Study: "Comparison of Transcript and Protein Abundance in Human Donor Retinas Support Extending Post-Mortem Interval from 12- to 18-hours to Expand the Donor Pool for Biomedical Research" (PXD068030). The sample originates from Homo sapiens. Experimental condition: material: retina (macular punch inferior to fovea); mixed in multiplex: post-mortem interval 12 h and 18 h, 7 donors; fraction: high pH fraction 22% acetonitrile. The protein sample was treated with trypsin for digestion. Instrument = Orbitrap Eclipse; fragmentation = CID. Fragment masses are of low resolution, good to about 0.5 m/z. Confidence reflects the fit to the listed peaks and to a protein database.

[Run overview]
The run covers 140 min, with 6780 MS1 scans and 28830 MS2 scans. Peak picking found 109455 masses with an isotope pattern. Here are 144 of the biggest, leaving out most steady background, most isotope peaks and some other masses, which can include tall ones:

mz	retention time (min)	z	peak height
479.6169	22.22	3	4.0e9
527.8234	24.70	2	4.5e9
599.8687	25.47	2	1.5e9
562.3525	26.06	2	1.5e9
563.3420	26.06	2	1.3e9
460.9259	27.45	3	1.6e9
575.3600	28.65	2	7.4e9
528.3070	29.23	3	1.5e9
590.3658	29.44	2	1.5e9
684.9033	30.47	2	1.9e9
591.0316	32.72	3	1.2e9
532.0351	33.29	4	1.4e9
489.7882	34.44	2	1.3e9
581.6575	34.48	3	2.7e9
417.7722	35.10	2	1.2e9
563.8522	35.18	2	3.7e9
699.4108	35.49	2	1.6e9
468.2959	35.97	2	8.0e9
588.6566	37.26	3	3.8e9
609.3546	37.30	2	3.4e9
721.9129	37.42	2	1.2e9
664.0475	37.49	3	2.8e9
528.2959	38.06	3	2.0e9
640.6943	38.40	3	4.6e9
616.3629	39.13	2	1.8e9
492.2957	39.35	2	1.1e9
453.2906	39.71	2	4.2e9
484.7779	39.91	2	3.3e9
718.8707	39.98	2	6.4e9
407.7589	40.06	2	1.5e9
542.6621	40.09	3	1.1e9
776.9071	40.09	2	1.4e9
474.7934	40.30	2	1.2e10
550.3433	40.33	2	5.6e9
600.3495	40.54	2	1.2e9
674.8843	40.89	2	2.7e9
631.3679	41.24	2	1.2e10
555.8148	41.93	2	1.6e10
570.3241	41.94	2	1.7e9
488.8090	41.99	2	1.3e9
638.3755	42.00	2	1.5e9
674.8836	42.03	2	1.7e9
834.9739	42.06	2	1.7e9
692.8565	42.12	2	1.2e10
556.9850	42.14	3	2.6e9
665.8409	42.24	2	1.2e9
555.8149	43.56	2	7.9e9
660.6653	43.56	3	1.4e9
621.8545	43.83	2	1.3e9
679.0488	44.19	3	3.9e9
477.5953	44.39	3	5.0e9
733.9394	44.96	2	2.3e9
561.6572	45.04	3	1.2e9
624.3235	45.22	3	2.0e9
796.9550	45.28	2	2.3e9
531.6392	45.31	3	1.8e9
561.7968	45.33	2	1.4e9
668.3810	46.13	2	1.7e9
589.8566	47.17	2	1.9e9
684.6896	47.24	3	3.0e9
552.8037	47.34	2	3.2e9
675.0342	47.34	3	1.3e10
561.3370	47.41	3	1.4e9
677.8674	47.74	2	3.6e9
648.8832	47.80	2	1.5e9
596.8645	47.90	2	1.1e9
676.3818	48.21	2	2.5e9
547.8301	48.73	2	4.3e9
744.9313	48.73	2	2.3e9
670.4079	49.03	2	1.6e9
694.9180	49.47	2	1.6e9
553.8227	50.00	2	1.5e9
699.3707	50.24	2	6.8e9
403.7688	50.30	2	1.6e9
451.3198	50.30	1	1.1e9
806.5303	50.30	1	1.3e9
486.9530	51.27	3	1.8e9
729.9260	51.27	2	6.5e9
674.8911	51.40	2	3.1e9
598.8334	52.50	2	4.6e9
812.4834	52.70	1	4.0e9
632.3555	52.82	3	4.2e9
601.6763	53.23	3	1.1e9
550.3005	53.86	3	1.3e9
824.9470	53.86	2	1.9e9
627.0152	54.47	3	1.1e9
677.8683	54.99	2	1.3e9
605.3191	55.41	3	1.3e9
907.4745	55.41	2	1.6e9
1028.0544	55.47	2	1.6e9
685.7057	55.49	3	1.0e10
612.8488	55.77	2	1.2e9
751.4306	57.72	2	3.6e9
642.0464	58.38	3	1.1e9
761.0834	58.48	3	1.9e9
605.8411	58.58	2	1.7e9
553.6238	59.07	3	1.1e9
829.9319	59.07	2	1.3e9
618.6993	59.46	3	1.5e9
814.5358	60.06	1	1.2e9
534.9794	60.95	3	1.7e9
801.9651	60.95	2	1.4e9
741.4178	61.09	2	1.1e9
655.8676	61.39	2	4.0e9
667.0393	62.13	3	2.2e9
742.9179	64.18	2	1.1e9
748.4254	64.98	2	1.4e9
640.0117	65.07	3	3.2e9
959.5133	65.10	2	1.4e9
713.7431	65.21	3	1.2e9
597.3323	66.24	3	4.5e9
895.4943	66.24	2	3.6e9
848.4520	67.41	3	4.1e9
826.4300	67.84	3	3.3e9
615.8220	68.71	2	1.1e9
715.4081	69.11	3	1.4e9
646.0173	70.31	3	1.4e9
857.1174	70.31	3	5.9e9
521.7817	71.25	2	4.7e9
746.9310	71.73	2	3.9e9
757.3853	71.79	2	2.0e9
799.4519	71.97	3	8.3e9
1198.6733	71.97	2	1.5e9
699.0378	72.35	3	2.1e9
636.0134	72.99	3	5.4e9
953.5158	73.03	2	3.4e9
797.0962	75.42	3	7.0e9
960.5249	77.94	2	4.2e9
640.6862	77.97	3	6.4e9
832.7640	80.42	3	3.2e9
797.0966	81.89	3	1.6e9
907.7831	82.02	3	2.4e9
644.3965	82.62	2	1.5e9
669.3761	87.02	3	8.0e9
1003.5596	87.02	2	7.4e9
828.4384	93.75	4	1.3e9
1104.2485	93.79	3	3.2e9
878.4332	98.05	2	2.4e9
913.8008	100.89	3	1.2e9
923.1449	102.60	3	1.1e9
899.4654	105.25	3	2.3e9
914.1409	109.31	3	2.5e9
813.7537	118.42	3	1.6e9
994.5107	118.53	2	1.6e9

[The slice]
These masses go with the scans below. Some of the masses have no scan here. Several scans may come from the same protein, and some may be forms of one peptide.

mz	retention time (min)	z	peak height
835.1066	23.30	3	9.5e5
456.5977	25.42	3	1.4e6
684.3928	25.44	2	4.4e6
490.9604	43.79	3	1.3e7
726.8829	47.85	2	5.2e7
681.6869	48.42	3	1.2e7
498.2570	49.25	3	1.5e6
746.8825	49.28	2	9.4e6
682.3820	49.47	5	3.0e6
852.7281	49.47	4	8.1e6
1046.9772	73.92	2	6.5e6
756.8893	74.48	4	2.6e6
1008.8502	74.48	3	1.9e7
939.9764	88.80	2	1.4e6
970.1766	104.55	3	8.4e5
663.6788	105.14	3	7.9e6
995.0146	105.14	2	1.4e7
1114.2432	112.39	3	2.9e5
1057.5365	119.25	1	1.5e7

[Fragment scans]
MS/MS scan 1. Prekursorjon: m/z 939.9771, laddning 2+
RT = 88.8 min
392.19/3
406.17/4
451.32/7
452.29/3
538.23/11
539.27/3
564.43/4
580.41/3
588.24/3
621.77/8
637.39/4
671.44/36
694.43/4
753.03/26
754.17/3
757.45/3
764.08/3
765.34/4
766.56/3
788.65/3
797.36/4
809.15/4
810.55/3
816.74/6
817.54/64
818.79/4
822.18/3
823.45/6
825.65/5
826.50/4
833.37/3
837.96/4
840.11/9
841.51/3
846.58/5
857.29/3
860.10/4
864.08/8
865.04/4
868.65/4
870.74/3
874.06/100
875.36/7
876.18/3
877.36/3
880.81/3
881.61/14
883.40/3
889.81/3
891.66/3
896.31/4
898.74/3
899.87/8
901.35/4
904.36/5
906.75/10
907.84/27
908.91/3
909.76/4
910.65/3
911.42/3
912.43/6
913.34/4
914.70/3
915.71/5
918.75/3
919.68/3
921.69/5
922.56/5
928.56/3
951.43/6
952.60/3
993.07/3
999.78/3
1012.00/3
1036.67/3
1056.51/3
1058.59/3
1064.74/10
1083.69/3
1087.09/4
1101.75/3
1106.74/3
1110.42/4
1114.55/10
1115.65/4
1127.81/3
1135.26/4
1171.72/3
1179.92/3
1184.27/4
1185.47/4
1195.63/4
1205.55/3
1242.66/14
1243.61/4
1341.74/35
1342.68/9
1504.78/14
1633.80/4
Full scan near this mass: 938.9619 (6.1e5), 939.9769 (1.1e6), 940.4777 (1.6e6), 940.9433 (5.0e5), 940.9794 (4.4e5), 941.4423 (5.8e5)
Suggested sequence: (tmtpro)-ELFEQYGAVYEIN 0.90
Source protein: CUGBP Elav-like family member 1 (CELF1, Q92879)
Marked peaks: 406.17 -> a1, 538.23 -> y4, 539.27 -> y4 M+1, 637.39 -> y5, 694.43 -> b3, 765.34 -> y7, 823.45 -> b4, 911.42 -> y8-NH3, 951.43 -> b5, 952.60 -> b5 M+1, 1056.51 -> y9, 1114.55 -> b6, 1115.65 -> b6 M+1, 1171.72 -> b7, 1185.47 -> y10, 1242.66 -> b8, 1243.61 -> b8 M+1, 1341.74 -> b9, 1342.68 -> b9 M+1, 1504.78 -> b10, 1633.80 -> b11

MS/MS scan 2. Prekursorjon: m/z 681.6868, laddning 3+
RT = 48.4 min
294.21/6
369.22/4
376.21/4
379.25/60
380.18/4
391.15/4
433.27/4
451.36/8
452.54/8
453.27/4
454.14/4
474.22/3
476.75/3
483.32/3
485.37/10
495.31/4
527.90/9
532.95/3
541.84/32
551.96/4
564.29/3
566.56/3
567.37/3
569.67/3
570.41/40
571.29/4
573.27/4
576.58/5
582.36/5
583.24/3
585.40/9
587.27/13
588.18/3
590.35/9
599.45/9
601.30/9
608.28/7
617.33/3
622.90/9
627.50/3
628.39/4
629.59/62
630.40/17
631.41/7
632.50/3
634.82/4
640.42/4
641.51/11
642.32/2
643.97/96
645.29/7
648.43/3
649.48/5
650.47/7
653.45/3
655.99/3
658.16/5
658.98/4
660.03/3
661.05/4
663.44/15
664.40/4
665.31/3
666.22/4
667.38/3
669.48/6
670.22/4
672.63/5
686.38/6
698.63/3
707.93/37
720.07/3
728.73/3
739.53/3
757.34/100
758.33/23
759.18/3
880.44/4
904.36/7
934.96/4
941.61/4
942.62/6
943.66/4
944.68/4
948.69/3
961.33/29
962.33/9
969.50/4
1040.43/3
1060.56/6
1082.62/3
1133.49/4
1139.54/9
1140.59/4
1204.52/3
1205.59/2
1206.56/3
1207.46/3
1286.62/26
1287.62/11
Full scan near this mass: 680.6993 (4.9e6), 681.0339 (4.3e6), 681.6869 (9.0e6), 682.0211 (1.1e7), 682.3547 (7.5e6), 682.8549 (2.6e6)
Suggested sequence: (tmtpro)-AGPVGP(ox)P(ox)GLGFP(ox)GP(ox)P(ox)GER 0.75
Source protein: Collagen alpha-4(IV) chain (COL4A4, P53420), if the peptide is right
Marked peaks: 376.21 -> b1, 379.25 -> y7(2+), 433.27 -> b2, 452.54 -> y8(2+), 474.22 -> y4, 485.37 -> b8(2+), 541.84 -> b9(2+), 570.41 -> b10(2+), 587.27 -> y5, 588.18 -> y5 M+1, 601.30 -> a4, 622.90 -> y12(2+), 629.59 -> b4, 630.40 -> b4 M+1, 643.97 -> b11(2+), 686.38 -> b5, 707.93 -> y14(2+), 757.34 -> y7 or y15(2+), 904.36 -> y8, 961.33 -> y9, 962.33 -> y9 M+1, 969.50 -> b8, 1082.62 -> b9, 1139.54 -> b10, 1140.59 -> b10 M+1, 1286.62 -> b11, 1287.62 -> b11 M+1

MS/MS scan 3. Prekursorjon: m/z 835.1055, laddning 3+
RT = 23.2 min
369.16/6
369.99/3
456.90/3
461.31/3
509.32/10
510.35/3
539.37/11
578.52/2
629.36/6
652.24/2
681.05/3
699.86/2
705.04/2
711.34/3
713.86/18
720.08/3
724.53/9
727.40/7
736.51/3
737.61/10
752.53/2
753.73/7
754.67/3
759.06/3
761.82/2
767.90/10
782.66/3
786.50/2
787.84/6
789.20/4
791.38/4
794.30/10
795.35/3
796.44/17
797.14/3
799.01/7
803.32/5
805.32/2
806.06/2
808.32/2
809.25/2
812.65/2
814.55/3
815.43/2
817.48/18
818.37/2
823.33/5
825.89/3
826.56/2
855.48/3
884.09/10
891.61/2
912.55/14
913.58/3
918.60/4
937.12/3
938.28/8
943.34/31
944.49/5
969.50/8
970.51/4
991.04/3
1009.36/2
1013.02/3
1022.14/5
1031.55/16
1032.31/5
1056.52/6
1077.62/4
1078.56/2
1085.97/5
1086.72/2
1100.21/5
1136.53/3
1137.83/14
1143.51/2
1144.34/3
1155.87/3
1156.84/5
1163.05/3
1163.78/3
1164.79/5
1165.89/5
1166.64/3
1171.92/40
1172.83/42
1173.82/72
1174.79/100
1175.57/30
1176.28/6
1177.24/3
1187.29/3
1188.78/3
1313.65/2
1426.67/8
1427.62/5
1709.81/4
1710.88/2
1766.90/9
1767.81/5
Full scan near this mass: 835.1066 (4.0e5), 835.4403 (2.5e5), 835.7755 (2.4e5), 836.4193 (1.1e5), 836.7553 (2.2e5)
Suggested sequence: (tmtpro)-K(tmtpro)GP(ox)P(ox)GP(ox)P(ox)GSSGP(ox)P(ox)GPAGATGR 0.65 or (tmtpro)-K(tmtpro)GP(ox)P(ox)GP(ox)P(ox)GSSGPP(ox)GP(ox)AGATGR 0.10
Source protein: Collagen alpha-4(IV) chain (COL4A4, P53420), if the peptide is right
Marked peaks (first sequence): 456.90 -> y10(2+), 461.31 -> y5, 539.37 -> b5(2+), 629.36 -> y7, 713.86 -> y16(2+), 724.53 -> b9(2+), 737.61 -> b1, 767.90 -> b10(2+), 794.30 -> b2, 795.35 -> b2 M+1, 796.44 -> b11(2+), 799.01 -> y18(2+), 855.48 -> y19(2+), 884.09 -> y20(2+), 912.55 -> y10, 913.58 -> y10 M+1, 969.50 -> y11, 970.51 -> y11 M+1, 1022.14 -> b16(2+), 1056.52 -> y12, 1143.51 -> y13, 1172.83 -> b6-H2O, 1173.82 -> b6-NH3, 1313.65 -> y15, 1426.67 -> y16, 1427.62 -> y16 M+1, 1709.81 -> y19, 1710.88 -> y19 M+1, 1766.90 -> y20, 1767.81 -> y20 M+1

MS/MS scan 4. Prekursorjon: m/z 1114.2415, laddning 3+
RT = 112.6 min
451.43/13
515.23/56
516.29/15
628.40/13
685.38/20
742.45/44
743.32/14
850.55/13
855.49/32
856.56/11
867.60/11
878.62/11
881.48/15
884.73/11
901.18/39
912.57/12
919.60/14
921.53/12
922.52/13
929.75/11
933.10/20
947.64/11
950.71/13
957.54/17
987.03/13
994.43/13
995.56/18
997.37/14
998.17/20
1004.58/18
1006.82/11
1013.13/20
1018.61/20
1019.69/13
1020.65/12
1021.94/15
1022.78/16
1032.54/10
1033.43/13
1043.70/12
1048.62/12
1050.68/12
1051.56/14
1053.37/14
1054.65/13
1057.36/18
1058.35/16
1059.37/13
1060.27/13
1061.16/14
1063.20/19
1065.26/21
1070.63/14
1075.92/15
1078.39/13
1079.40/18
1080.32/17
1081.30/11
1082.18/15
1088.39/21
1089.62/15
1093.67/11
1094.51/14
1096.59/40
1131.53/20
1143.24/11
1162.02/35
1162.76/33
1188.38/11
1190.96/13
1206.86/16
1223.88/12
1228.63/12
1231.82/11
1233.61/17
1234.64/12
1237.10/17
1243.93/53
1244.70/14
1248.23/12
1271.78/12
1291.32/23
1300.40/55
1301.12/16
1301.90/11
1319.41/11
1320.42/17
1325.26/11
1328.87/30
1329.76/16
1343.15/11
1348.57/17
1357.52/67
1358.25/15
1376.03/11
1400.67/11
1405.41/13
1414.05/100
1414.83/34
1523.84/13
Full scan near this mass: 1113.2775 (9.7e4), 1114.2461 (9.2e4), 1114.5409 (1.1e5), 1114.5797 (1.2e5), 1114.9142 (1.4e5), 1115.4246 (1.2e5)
Suggested sequence: (tmtpro)-STPFLATGDSEILDLESELYLGGLPEGGR 0.90
Source protein: Neurexin-2 (NRXN2, Q9P2S2)
Marked peaks: 515.23 -> y5, 516.29 -> y5 M+1, 628.40 -> y6, 685.38 -> y7, 742.45 -> y8, 743.32 -> y8 M+1, 850.55 -> b5, 855.49 -> y9, 856.56 -> y9 M+1, 921.53 -> b6, 933.10 -> b15(2+), 1004.58 -> b7-H2O, 1018.61 -> y10, 1019.69 -> y10 M+1, 1096.59 -> b18-H2O(2+), 1131.53 -> y21(2+) or y11, 1162.02 -> b19(2+), 1243.93 -> b20(2+), 1300.40 -> b21(2+), 1328.87 -> b22(2+), 1357.52 -> b23(2+), 1414.05 -> b24(2+), 1523.84 -> b12

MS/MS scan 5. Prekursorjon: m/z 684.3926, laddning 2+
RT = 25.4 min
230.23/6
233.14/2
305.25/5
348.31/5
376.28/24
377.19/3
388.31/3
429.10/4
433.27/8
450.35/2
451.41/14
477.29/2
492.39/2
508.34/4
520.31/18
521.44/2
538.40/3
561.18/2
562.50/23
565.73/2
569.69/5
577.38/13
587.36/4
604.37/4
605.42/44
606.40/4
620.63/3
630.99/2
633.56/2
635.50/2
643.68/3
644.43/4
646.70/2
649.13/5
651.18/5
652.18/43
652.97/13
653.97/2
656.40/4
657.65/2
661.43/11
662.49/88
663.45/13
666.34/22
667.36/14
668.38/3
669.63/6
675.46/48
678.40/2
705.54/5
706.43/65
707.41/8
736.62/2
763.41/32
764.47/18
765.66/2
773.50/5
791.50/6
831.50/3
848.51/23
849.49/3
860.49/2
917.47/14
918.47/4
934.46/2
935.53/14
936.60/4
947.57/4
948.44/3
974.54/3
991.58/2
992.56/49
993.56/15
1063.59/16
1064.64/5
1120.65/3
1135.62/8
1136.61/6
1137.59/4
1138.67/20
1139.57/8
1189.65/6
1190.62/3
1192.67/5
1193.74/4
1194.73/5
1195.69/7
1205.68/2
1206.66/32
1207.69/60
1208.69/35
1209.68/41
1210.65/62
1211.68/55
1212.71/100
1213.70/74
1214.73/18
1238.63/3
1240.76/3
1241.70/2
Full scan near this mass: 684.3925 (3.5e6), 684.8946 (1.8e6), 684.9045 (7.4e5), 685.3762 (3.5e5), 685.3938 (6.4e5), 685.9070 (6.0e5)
Suggested sequence: (tmtpro)-AGSGEGPGK(tmtpro) 0.99
Source protein: Immunity-related GTPase family Q protein (IRGQ, Q8WZA9)
Marked peaks: 348.31 -> a1, 376.28 -> b1, 377.19 -> b1 M+1, 433.27 -> b2, 451.41 -> y1, 492.39 -> a3, 508.34 -> y2, 520.31 -> b3, 521.44 -> b3 M+1, 577.38 -> b4, 605.42 -> y3, 606.40 -> y3 M+1, 644.43 -> y4-H2O, 662.49 -> y4, 663.45 -> y4 M+1, 675.46 -> parent-H2O(2+), 678.40 -> a5, 706.43 -> b5, 707.41 -> b5 M+1, 763.41 -> b6, 764.47 -> b6 M+1, 773.50 -> y5-H2O, 791.50 -> y5, 831.50 -> y6-NH3, 848.51 -> y6, 849.49 -> y6 M+1, 860.49 -> b7, 917.47 -> b8, 935.53 -> y7, 936.60 -> y7 M+1, 974.54 -> y8-H2O, 992.56 -> y8, 993.56 -> y8 M+1

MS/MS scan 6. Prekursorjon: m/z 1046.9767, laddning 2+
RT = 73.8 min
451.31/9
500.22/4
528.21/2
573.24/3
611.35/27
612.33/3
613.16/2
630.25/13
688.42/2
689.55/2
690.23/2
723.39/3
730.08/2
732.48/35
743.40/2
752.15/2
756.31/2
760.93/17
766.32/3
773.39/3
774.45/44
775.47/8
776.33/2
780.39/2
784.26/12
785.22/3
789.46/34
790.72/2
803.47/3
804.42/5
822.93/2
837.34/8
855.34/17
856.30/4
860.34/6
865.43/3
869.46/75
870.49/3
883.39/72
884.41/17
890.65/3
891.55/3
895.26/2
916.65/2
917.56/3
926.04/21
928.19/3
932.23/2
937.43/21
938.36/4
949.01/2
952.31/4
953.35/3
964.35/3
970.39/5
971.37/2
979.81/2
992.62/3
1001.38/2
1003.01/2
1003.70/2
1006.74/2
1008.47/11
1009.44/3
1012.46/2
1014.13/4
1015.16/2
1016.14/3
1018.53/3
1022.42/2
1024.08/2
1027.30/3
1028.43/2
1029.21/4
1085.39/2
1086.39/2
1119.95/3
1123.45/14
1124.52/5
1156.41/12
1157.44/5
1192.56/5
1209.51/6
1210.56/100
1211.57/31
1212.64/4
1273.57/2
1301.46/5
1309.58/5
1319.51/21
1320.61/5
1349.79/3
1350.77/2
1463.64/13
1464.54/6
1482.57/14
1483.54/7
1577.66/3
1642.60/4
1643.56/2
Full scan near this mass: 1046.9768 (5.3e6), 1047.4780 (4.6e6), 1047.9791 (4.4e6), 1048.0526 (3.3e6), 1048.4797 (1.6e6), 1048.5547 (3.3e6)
Suggested sequence: no confident match

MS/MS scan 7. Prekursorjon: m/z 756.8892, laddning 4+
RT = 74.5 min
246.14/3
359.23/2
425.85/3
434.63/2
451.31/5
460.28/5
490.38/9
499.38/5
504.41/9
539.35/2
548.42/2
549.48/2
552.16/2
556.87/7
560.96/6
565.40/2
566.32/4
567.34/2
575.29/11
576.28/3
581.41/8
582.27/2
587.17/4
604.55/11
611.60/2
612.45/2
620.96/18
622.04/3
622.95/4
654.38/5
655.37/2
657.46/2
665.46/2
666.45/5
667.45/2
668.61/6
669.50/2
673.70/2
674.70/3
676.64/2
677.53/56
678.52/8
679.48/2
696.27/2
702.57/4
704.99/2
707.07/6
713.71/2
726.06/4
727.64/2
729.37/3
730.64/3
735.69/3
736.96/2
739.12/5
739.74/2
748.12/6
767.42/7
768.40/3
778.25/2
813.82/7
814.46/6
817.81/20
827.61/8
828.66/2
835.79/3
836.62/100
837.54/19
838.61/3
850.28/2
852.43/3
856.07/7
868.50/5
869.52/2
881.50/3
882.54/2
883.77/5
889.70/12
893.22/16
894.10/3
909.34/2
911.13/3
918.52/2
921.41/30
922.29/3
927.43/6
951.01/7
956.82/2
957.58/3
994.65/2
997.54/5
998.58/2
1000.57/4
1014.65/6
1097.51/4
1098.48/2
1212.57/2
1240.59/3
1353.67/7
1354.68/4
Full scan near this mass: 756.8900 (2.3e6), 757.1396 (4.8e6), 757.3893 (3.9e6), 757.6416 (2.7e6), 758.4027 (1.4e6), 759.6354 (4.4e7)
Suggested sequence: (tmtpro)-YADLTEDQLPSC(triox)ESLK(tmtpro)DTIAR 0.85
Source protein: Phosphoglycerate mutase 1 (PGAM1, P18669)
Marked peaks: 246.14 -> y2, 359.23 -> y3, 460.28 -> y4, 504.41 -> y6(2+), 539.35 -> b2, 575.29 -> y5, 576.28 -> y5 M+1, 604.55 -> y8(2+), 620.96 -> b8(2+), 654.38 -> b3, 655.37 -> b3 M+1, 677.53 -> b9(2+), 767.42 -> b4, 768.40 -> b4 M+1, 827.61 -> y12-H2O(2+), 836.62 -> y12(2+), 868.50 -> b5, 869.52 -> b5 M+1, 893.22 -> y13(2+), 997.54 -> b6, 998.58 -> b6 M+1, 1014.65 -> y15(2+), 1240.59 -> b8, 1353.67 -> b9, 1354.68 -> b9 M+1

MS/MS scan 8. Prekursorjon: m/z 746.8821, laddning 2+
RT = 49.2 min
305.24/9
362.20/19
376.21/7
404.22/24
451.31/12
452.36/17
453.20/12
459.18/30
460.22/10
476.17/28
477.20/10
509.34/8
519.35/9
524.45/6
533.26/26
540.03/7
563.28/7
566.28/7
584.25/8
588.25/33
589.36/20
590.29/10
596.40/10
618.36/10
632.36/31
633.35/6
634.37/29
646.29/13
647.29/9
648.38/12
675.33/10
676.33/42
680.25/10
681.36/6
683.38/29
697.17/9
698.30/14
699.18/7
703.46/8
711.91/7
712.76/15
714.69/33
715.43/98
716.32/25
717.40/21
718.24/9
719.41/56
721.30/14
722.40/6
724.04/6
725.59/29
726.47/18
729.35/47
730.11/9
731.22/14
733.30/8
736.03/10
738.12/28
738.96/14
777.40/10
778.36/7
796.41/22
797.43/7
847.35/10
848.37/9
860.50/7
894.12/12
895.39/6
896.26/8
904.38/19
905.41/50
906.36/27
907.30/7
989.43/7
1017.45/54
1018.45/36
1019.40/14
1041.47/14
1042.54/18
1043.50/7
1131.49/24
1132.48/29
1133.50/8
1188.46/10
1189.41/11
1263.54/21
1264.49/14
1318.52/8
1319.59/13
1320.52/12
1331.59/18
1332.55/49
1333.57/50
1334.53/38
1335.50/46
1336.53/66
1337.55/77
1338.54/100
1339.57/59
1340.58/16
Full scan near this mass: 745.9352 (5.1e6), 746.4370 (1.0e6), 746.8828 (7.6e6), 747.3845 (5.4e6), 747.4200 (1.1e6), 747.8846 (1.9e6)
Suggested sequence: (tmtpro)-GPEGAMGLPGM(ox)R 0.99
Source protein: Collagen alpha-4(IV) chain (COL4A4, P53420)
Marked peaks: 362.20 -> b1, 459.18 -> b2, 460.22 -> b2 M+1, 476.17 -> y4, 477.20 -> y4 M+1, 566.28 -> y11(2+), 588.25 -> b3, 646.29 -> y6, 698.30 -> b5-H2O, 699.18 -> b5-H2O M+1, 716.32 -> b5, 777.40 -> y7, 847.35 -> b6, 848.37 -> y8, 904.38 -> b7, 905.41 -> y9, 906.36 -> y9 M+1, 989.43 -> a8, 1017.45 -> b8, 1018.45 -> b8 M+1, 1131.49 -> y11, 1318.52 -> b11

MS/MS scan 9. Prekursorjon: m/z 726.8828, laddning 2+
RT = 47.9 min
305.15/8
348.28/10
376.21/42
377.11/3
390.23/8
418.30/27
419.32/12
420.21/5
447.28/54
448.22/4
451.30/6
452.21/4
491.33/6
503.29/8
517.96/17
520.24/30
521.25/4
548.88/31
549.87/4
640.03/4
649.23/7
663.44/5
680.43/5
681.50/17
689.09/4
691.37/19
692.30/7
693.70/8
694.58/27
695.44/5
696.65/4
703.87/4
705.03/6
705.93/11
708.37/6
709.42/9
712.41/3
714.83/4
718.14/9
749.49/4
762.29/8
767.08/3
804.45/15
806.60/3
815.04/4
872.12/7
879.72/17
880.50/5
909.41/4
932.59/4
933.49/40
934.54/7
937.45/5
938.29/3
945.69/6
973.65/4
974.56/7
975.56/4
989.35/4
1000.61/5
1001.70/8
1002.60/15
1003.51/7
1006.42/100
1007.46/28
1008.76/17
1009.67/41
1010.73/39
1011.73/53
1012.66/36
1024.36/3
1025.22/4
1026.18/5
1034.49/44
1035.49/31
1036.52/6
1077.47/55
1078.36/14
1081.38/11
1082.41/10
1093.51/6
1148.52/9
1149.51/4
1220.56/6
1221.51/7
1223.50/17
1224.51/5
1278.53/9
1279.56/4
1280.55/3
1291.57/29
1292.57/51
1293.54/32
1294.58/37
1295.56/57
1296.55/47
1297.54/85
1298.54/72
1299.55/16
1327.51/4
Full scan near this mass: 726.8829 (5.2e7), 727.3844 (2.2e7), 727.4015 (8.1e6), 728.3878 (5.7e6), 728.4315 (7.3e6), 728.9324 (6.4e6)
Suggested sequence: (tmtpro)-AAPFLEC(cam)QGR 0.99
Source protein: Collagen alpha-4(IV) chain (COL4A4, P53420)
Marked peaks: 348.28 -> a1, 376.21 -> b1, 377.11 -> b1 M+1, 447.28 -> b2, 448.22 -> b2 M+1, 520.24 -> y4, 521.25 -> y4 M+1, 649.23 -> y5, 663.44 -> a4, 691.37 -> b4, 692.30 -> b4 M+1, 718.14 -> parent-H2O(2+), 762.29 -> y6, 804.45 -> b5, 909.41 -> y7, 933.49 -> b6, 934.54 -> b6 M+1, 1006.42 -> y8, 1007.46 -> y8 M+1, 1077.47 -> y9, 1078.36 -> y9 M+1, 1093.51 -> b7, 1221.51 -> b8, 1278.53 -> b9, 1279.56 -> b9 M+1

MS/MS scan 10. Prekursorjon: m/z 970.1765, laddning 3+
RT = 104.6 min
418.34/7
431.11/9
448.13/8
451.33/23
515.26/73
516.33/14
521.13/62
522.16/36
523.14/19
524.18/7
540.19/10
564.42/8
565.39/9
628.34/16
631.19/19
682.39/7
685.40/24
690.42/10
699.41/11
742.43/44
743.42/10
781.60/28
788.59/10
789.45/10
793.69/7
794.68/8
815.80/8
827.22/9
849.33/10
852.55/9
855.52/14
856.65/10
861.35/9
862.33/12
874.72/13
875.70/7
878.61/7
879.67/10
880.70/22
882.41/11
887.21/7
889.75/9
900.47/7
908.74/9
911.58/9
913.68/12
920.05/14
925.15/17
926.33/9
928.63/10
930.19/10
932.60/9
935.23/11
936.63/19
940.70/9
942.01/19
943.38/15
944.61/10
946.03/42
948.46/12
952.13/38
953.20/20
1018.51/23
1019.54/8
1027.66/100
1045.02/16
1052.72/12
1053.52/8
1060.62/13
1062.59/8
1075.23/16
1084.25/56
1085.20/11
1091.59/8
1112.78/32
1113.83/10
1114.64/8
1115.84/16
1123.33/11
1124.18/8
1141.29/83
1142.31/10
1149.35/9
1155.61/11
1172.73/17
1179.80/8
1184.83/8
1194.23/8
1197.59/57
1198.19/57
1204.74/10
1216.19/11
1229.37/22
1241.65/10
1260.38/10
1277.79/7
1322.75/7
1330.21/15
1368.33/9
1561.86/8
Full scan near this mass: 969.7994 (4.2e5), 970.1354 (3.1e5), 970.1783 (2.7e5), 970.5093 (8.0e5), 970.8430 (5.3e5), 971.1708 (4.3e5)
Relative to scan 4, the neutral mass is about 432.20 Da lighter. The peaks in common include scan 4's y5, y6, y7, y8, y9 and y10. Moved by the same mass, divided by the ion's charge: that scan's b12 to 1091.59 (b8 here), b19(2+) to 946.03 (b15(2+) here), b20(2+) to 1027.66 (b16(2+) here), b21(2+) to 1084.25 (b17(2+) here), b22(2+) to 1112.78 (b18(2+) here).
Suggested sequence: (tmtpro)-LATGDSEILDLESELYLGGLPEGGR 0.90
Source protein: Neurexin-2 (NRXN2, Q9P2S2)
Marked peaks: 515.26 -> y5, 516.33 -> y5 M+1, 628.34 -> y6, 631.19 -> y12(2+), 685.40 -> y7, 742.43 -> y8, 743.42 -> y8 M+1, 781.60 -> b12(2+), 849.33 -> b6, 855.52 -> y9, 856.65 -> y9 M+1, 880.70 -> b14-H2O(2+), 889.75 -> b14(2+), 900.47 -> y17-H2O(2+), 946.03 -> b15(2+), 1018.51 -> y10, 1019.54 -> y10 M+1, 1027.66 -> b16(2+), 1075.23 -> b17-H2O(2+), 1084.25 -> b17(2+), 1091.59 -> b8, 1112.78 -> b18(2+), 1141.29 -> b19(2+), 1197.59 -> b20(2+), 1204.74 -> b9, 1561.86 -> b12

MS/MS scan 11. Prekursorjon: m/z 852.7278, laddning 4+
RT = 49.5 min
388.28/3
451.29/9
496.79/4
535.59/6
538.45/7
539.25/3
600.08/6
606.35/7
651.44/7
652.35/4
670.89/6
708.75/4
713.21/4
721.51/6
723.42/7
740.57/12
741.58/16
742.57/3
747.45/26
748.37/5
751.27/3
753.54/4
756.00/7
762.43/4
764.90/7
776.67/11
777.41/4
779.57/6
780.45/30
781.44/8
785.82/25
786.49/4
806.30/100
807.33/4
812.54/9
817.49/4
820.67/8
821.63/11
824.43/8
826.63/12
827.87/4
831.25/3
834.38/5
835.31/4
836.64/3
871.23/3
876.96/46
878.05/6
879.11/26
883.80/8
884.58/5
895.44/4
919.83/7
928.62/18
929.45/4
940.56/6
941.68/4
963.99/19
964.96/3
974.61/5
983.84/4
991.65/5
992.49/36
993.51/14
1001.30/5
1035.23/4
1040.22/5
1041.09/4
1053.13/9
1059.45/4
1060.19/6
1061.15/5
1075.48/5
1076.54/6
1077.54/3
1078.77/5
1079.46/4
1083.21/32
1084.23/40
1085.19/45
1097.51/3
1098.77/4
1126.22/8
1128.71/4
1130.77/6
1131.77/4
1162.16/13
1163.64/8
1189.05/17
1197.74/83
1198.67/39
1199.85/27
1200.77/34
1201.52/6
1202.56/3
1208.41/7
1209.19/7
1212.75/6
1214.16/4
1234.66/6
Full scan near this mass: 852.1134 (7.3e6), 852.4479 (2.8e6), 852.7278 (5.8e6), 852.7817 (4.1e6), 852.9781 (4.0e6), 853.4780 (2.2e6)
Suggested sequence: (tmtpro)-ESK(tmtpro)EEETSIDVAGK(tmtpro)PN(deam)EVTK(tmtpro) 0.98
Source protein: Monocarboxylate transporter 1 (SLC16A1, P53985)
Marked peaks: 451.29 -> y1, 651.44 -> y3, 741.58 -> y8(2+), 780.45 -> y4, 781.44 -> y4 M+1, 806.30 -> b14(3+), 821.63 -> b9(2+), 826.63 -> y10(2+), 876.96 -> b16(3+), 879.11 -> b10(2+), 883.80 -> y11(2+), 895.44 -> y5, 928.62 -> b11(2+), 963.99 -> b12(2+), 1163.64 -> y16(2+)

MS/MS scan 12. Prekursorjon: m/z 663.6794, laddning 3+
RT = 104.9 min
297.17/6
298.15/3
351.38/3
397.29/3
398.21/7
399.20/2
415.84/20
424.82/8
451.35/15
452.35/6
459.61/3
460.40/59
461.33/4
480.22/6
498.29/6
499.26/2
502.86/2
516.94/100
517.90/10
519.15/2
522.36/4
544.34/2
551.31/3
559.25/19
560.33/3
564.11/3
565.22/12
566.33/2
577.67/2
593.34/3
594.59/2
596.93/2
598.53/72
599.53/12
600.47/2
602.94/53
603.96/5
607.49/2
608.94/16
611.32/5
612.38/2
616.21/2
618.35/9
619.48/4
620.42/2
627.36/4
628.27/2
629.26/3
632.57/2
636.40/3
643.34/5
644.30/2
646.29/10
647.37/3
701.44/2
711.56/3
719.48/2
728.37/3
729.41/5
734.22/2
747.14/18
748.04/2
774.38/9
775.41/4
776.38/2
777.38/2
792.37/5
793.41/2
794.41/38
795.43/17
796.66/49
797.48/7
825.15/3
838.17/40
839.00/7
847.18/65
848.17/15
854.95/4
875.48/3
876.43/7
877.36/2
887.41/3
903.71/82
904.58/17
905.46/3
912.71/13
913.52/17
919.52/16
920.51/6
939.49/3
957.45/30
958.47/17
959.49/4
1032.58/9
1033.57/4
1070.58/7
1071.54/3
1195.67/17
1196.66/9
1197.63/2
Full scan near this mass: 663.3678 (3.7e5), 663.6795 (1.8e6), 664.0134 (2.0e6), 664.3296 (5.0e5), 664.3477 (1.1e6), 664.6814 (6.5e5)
Suggested sequence: (tmtpro)-DVVTEAIYPEAVTMF 0.90
Source protein: Serine/threonine-protein phosphatase 2A 56 kDa regulatory subunit delta isoform (PPP2R5D, Q14738)
Marked peaks: 297.17 -> y2, 398.21 -> y3, 399.20 -> y3 M+1, 424.82 -> b5(2+), 460.40 -> b6(2+), 516.94 -> b7(2+), 598.53 -> b8(2+), 618.35 -> b3, 619.48 -> b3 M+1, 701.44 -> b4-H2O, 719.48 -> b4, 747.14 -> b11(2+), 794.41 -> y7, 795.43 -> y7 M+1, 796.66 -> b12(2+), 838.17 -> b13-H2O(2+), 847.18 -> b13(2+), 903.71 -> b14-H2O(2+), 912.71 -> b14(2+), 919.52 -> b6, 920.51 -> b6 M+1, 957.45 -> y8, 958.47 -> y8 M+1, 1032.58 -> b7, 1033.57 -> b7 M+1, 1070.58 -> y9, 1071.54 -> y9 M+1, 1195.67 -> b8, 1196.66 -> b8 M+1

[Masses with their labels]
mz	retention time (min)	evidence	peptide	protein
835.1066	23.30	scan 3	(tmtpro)-K(tmtpro)GP(ox)P(ox)GP(ox)P(ox)GSSGP(ox)P(ox)GPAGATGR (uncertain)	COL4A4, if the peptide is right
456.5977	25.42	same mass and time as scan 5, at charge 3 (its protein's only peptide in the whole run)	(tmtpro)-AGSGEGPGK(tmtpro)	IRGQ (rests on one peptide)
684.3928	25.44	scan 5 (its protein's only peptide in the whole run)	(tmtpro)-AGSGEGPGK(tmtpro)	IRGQ (rests on one peptide)
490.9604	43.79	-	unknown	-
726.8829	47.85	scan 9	(tmtpro)-AAPFLEC(cam)QGR	COL4A4
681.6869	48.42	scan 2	(tmtpro)-AGPVGP(ox)P(ox)GLGFP(ox)GP(ox)P(ox)GER (uncertain)	COL4A4, if the peptide is right
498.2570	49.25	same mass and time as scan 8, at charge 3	(tmtpro)-GPEGAMGLPGM(ox)R	COL4A4
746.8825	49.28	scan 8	(tmtpro)-GPEGAMGLPGM(ox)R	COL4A4
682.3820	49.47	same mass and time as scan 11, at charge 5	(tmtpro)-ESK(tmtpro)EEETSIDVAGK(tmtpro)PN(deam)EVTK(tmtpro)	SLC16A1
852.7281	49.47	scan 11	(tmtpro)-ESK(tmtpro)EEETSIDVAGK(tmtpro)PN(deam)EVTK(tmtpro)	SLC16A1
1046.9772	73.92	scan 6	unknown	-
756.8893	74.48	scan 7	(tmtpro)-YADLTEDQLPSC(triox)ESLK(tmtpro)DTIAR	PGAM1
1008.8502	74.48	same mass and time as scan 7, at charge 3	(tmtpro)-YADLTEDQLPSC(triox)ESLK(tmtpro)DTIAR	PGAM1
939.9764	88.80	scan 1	(tmtpro)-ELFEQYGAVYEIN	CELF1
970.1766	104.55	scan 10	(tmtpro)-LATGDSEILDLESELYLGGLPEGGR	NRXN2
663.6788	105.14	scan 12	(tmtpro)-DVVTEAIYPEAVTMF	PPP2R5D
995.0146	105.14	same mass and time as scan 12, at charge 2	(tmtpro)-DVVTEAIYPEAVTMF	PPP2R5D
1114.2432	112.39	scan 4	(tmtpro)-STPFLATGDSEILDLESELYLGGLPEGGR	NRXN2
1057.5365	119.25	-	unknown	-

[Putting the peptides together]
- Scans 4 and 10: 2 peptides of Neurexin-2 (NRXN2, Q9P2S2). These scans cover residues 608-636 of its 1712 residues.
- Scans 8 and 9: 2 peptides of Collagen alpha-4(IV) chain (COL4A4, P53420). These scans cover residues 1389-1400 and 1628-1637 of its 1690 residues. Scans 2 and 3 may belong here too.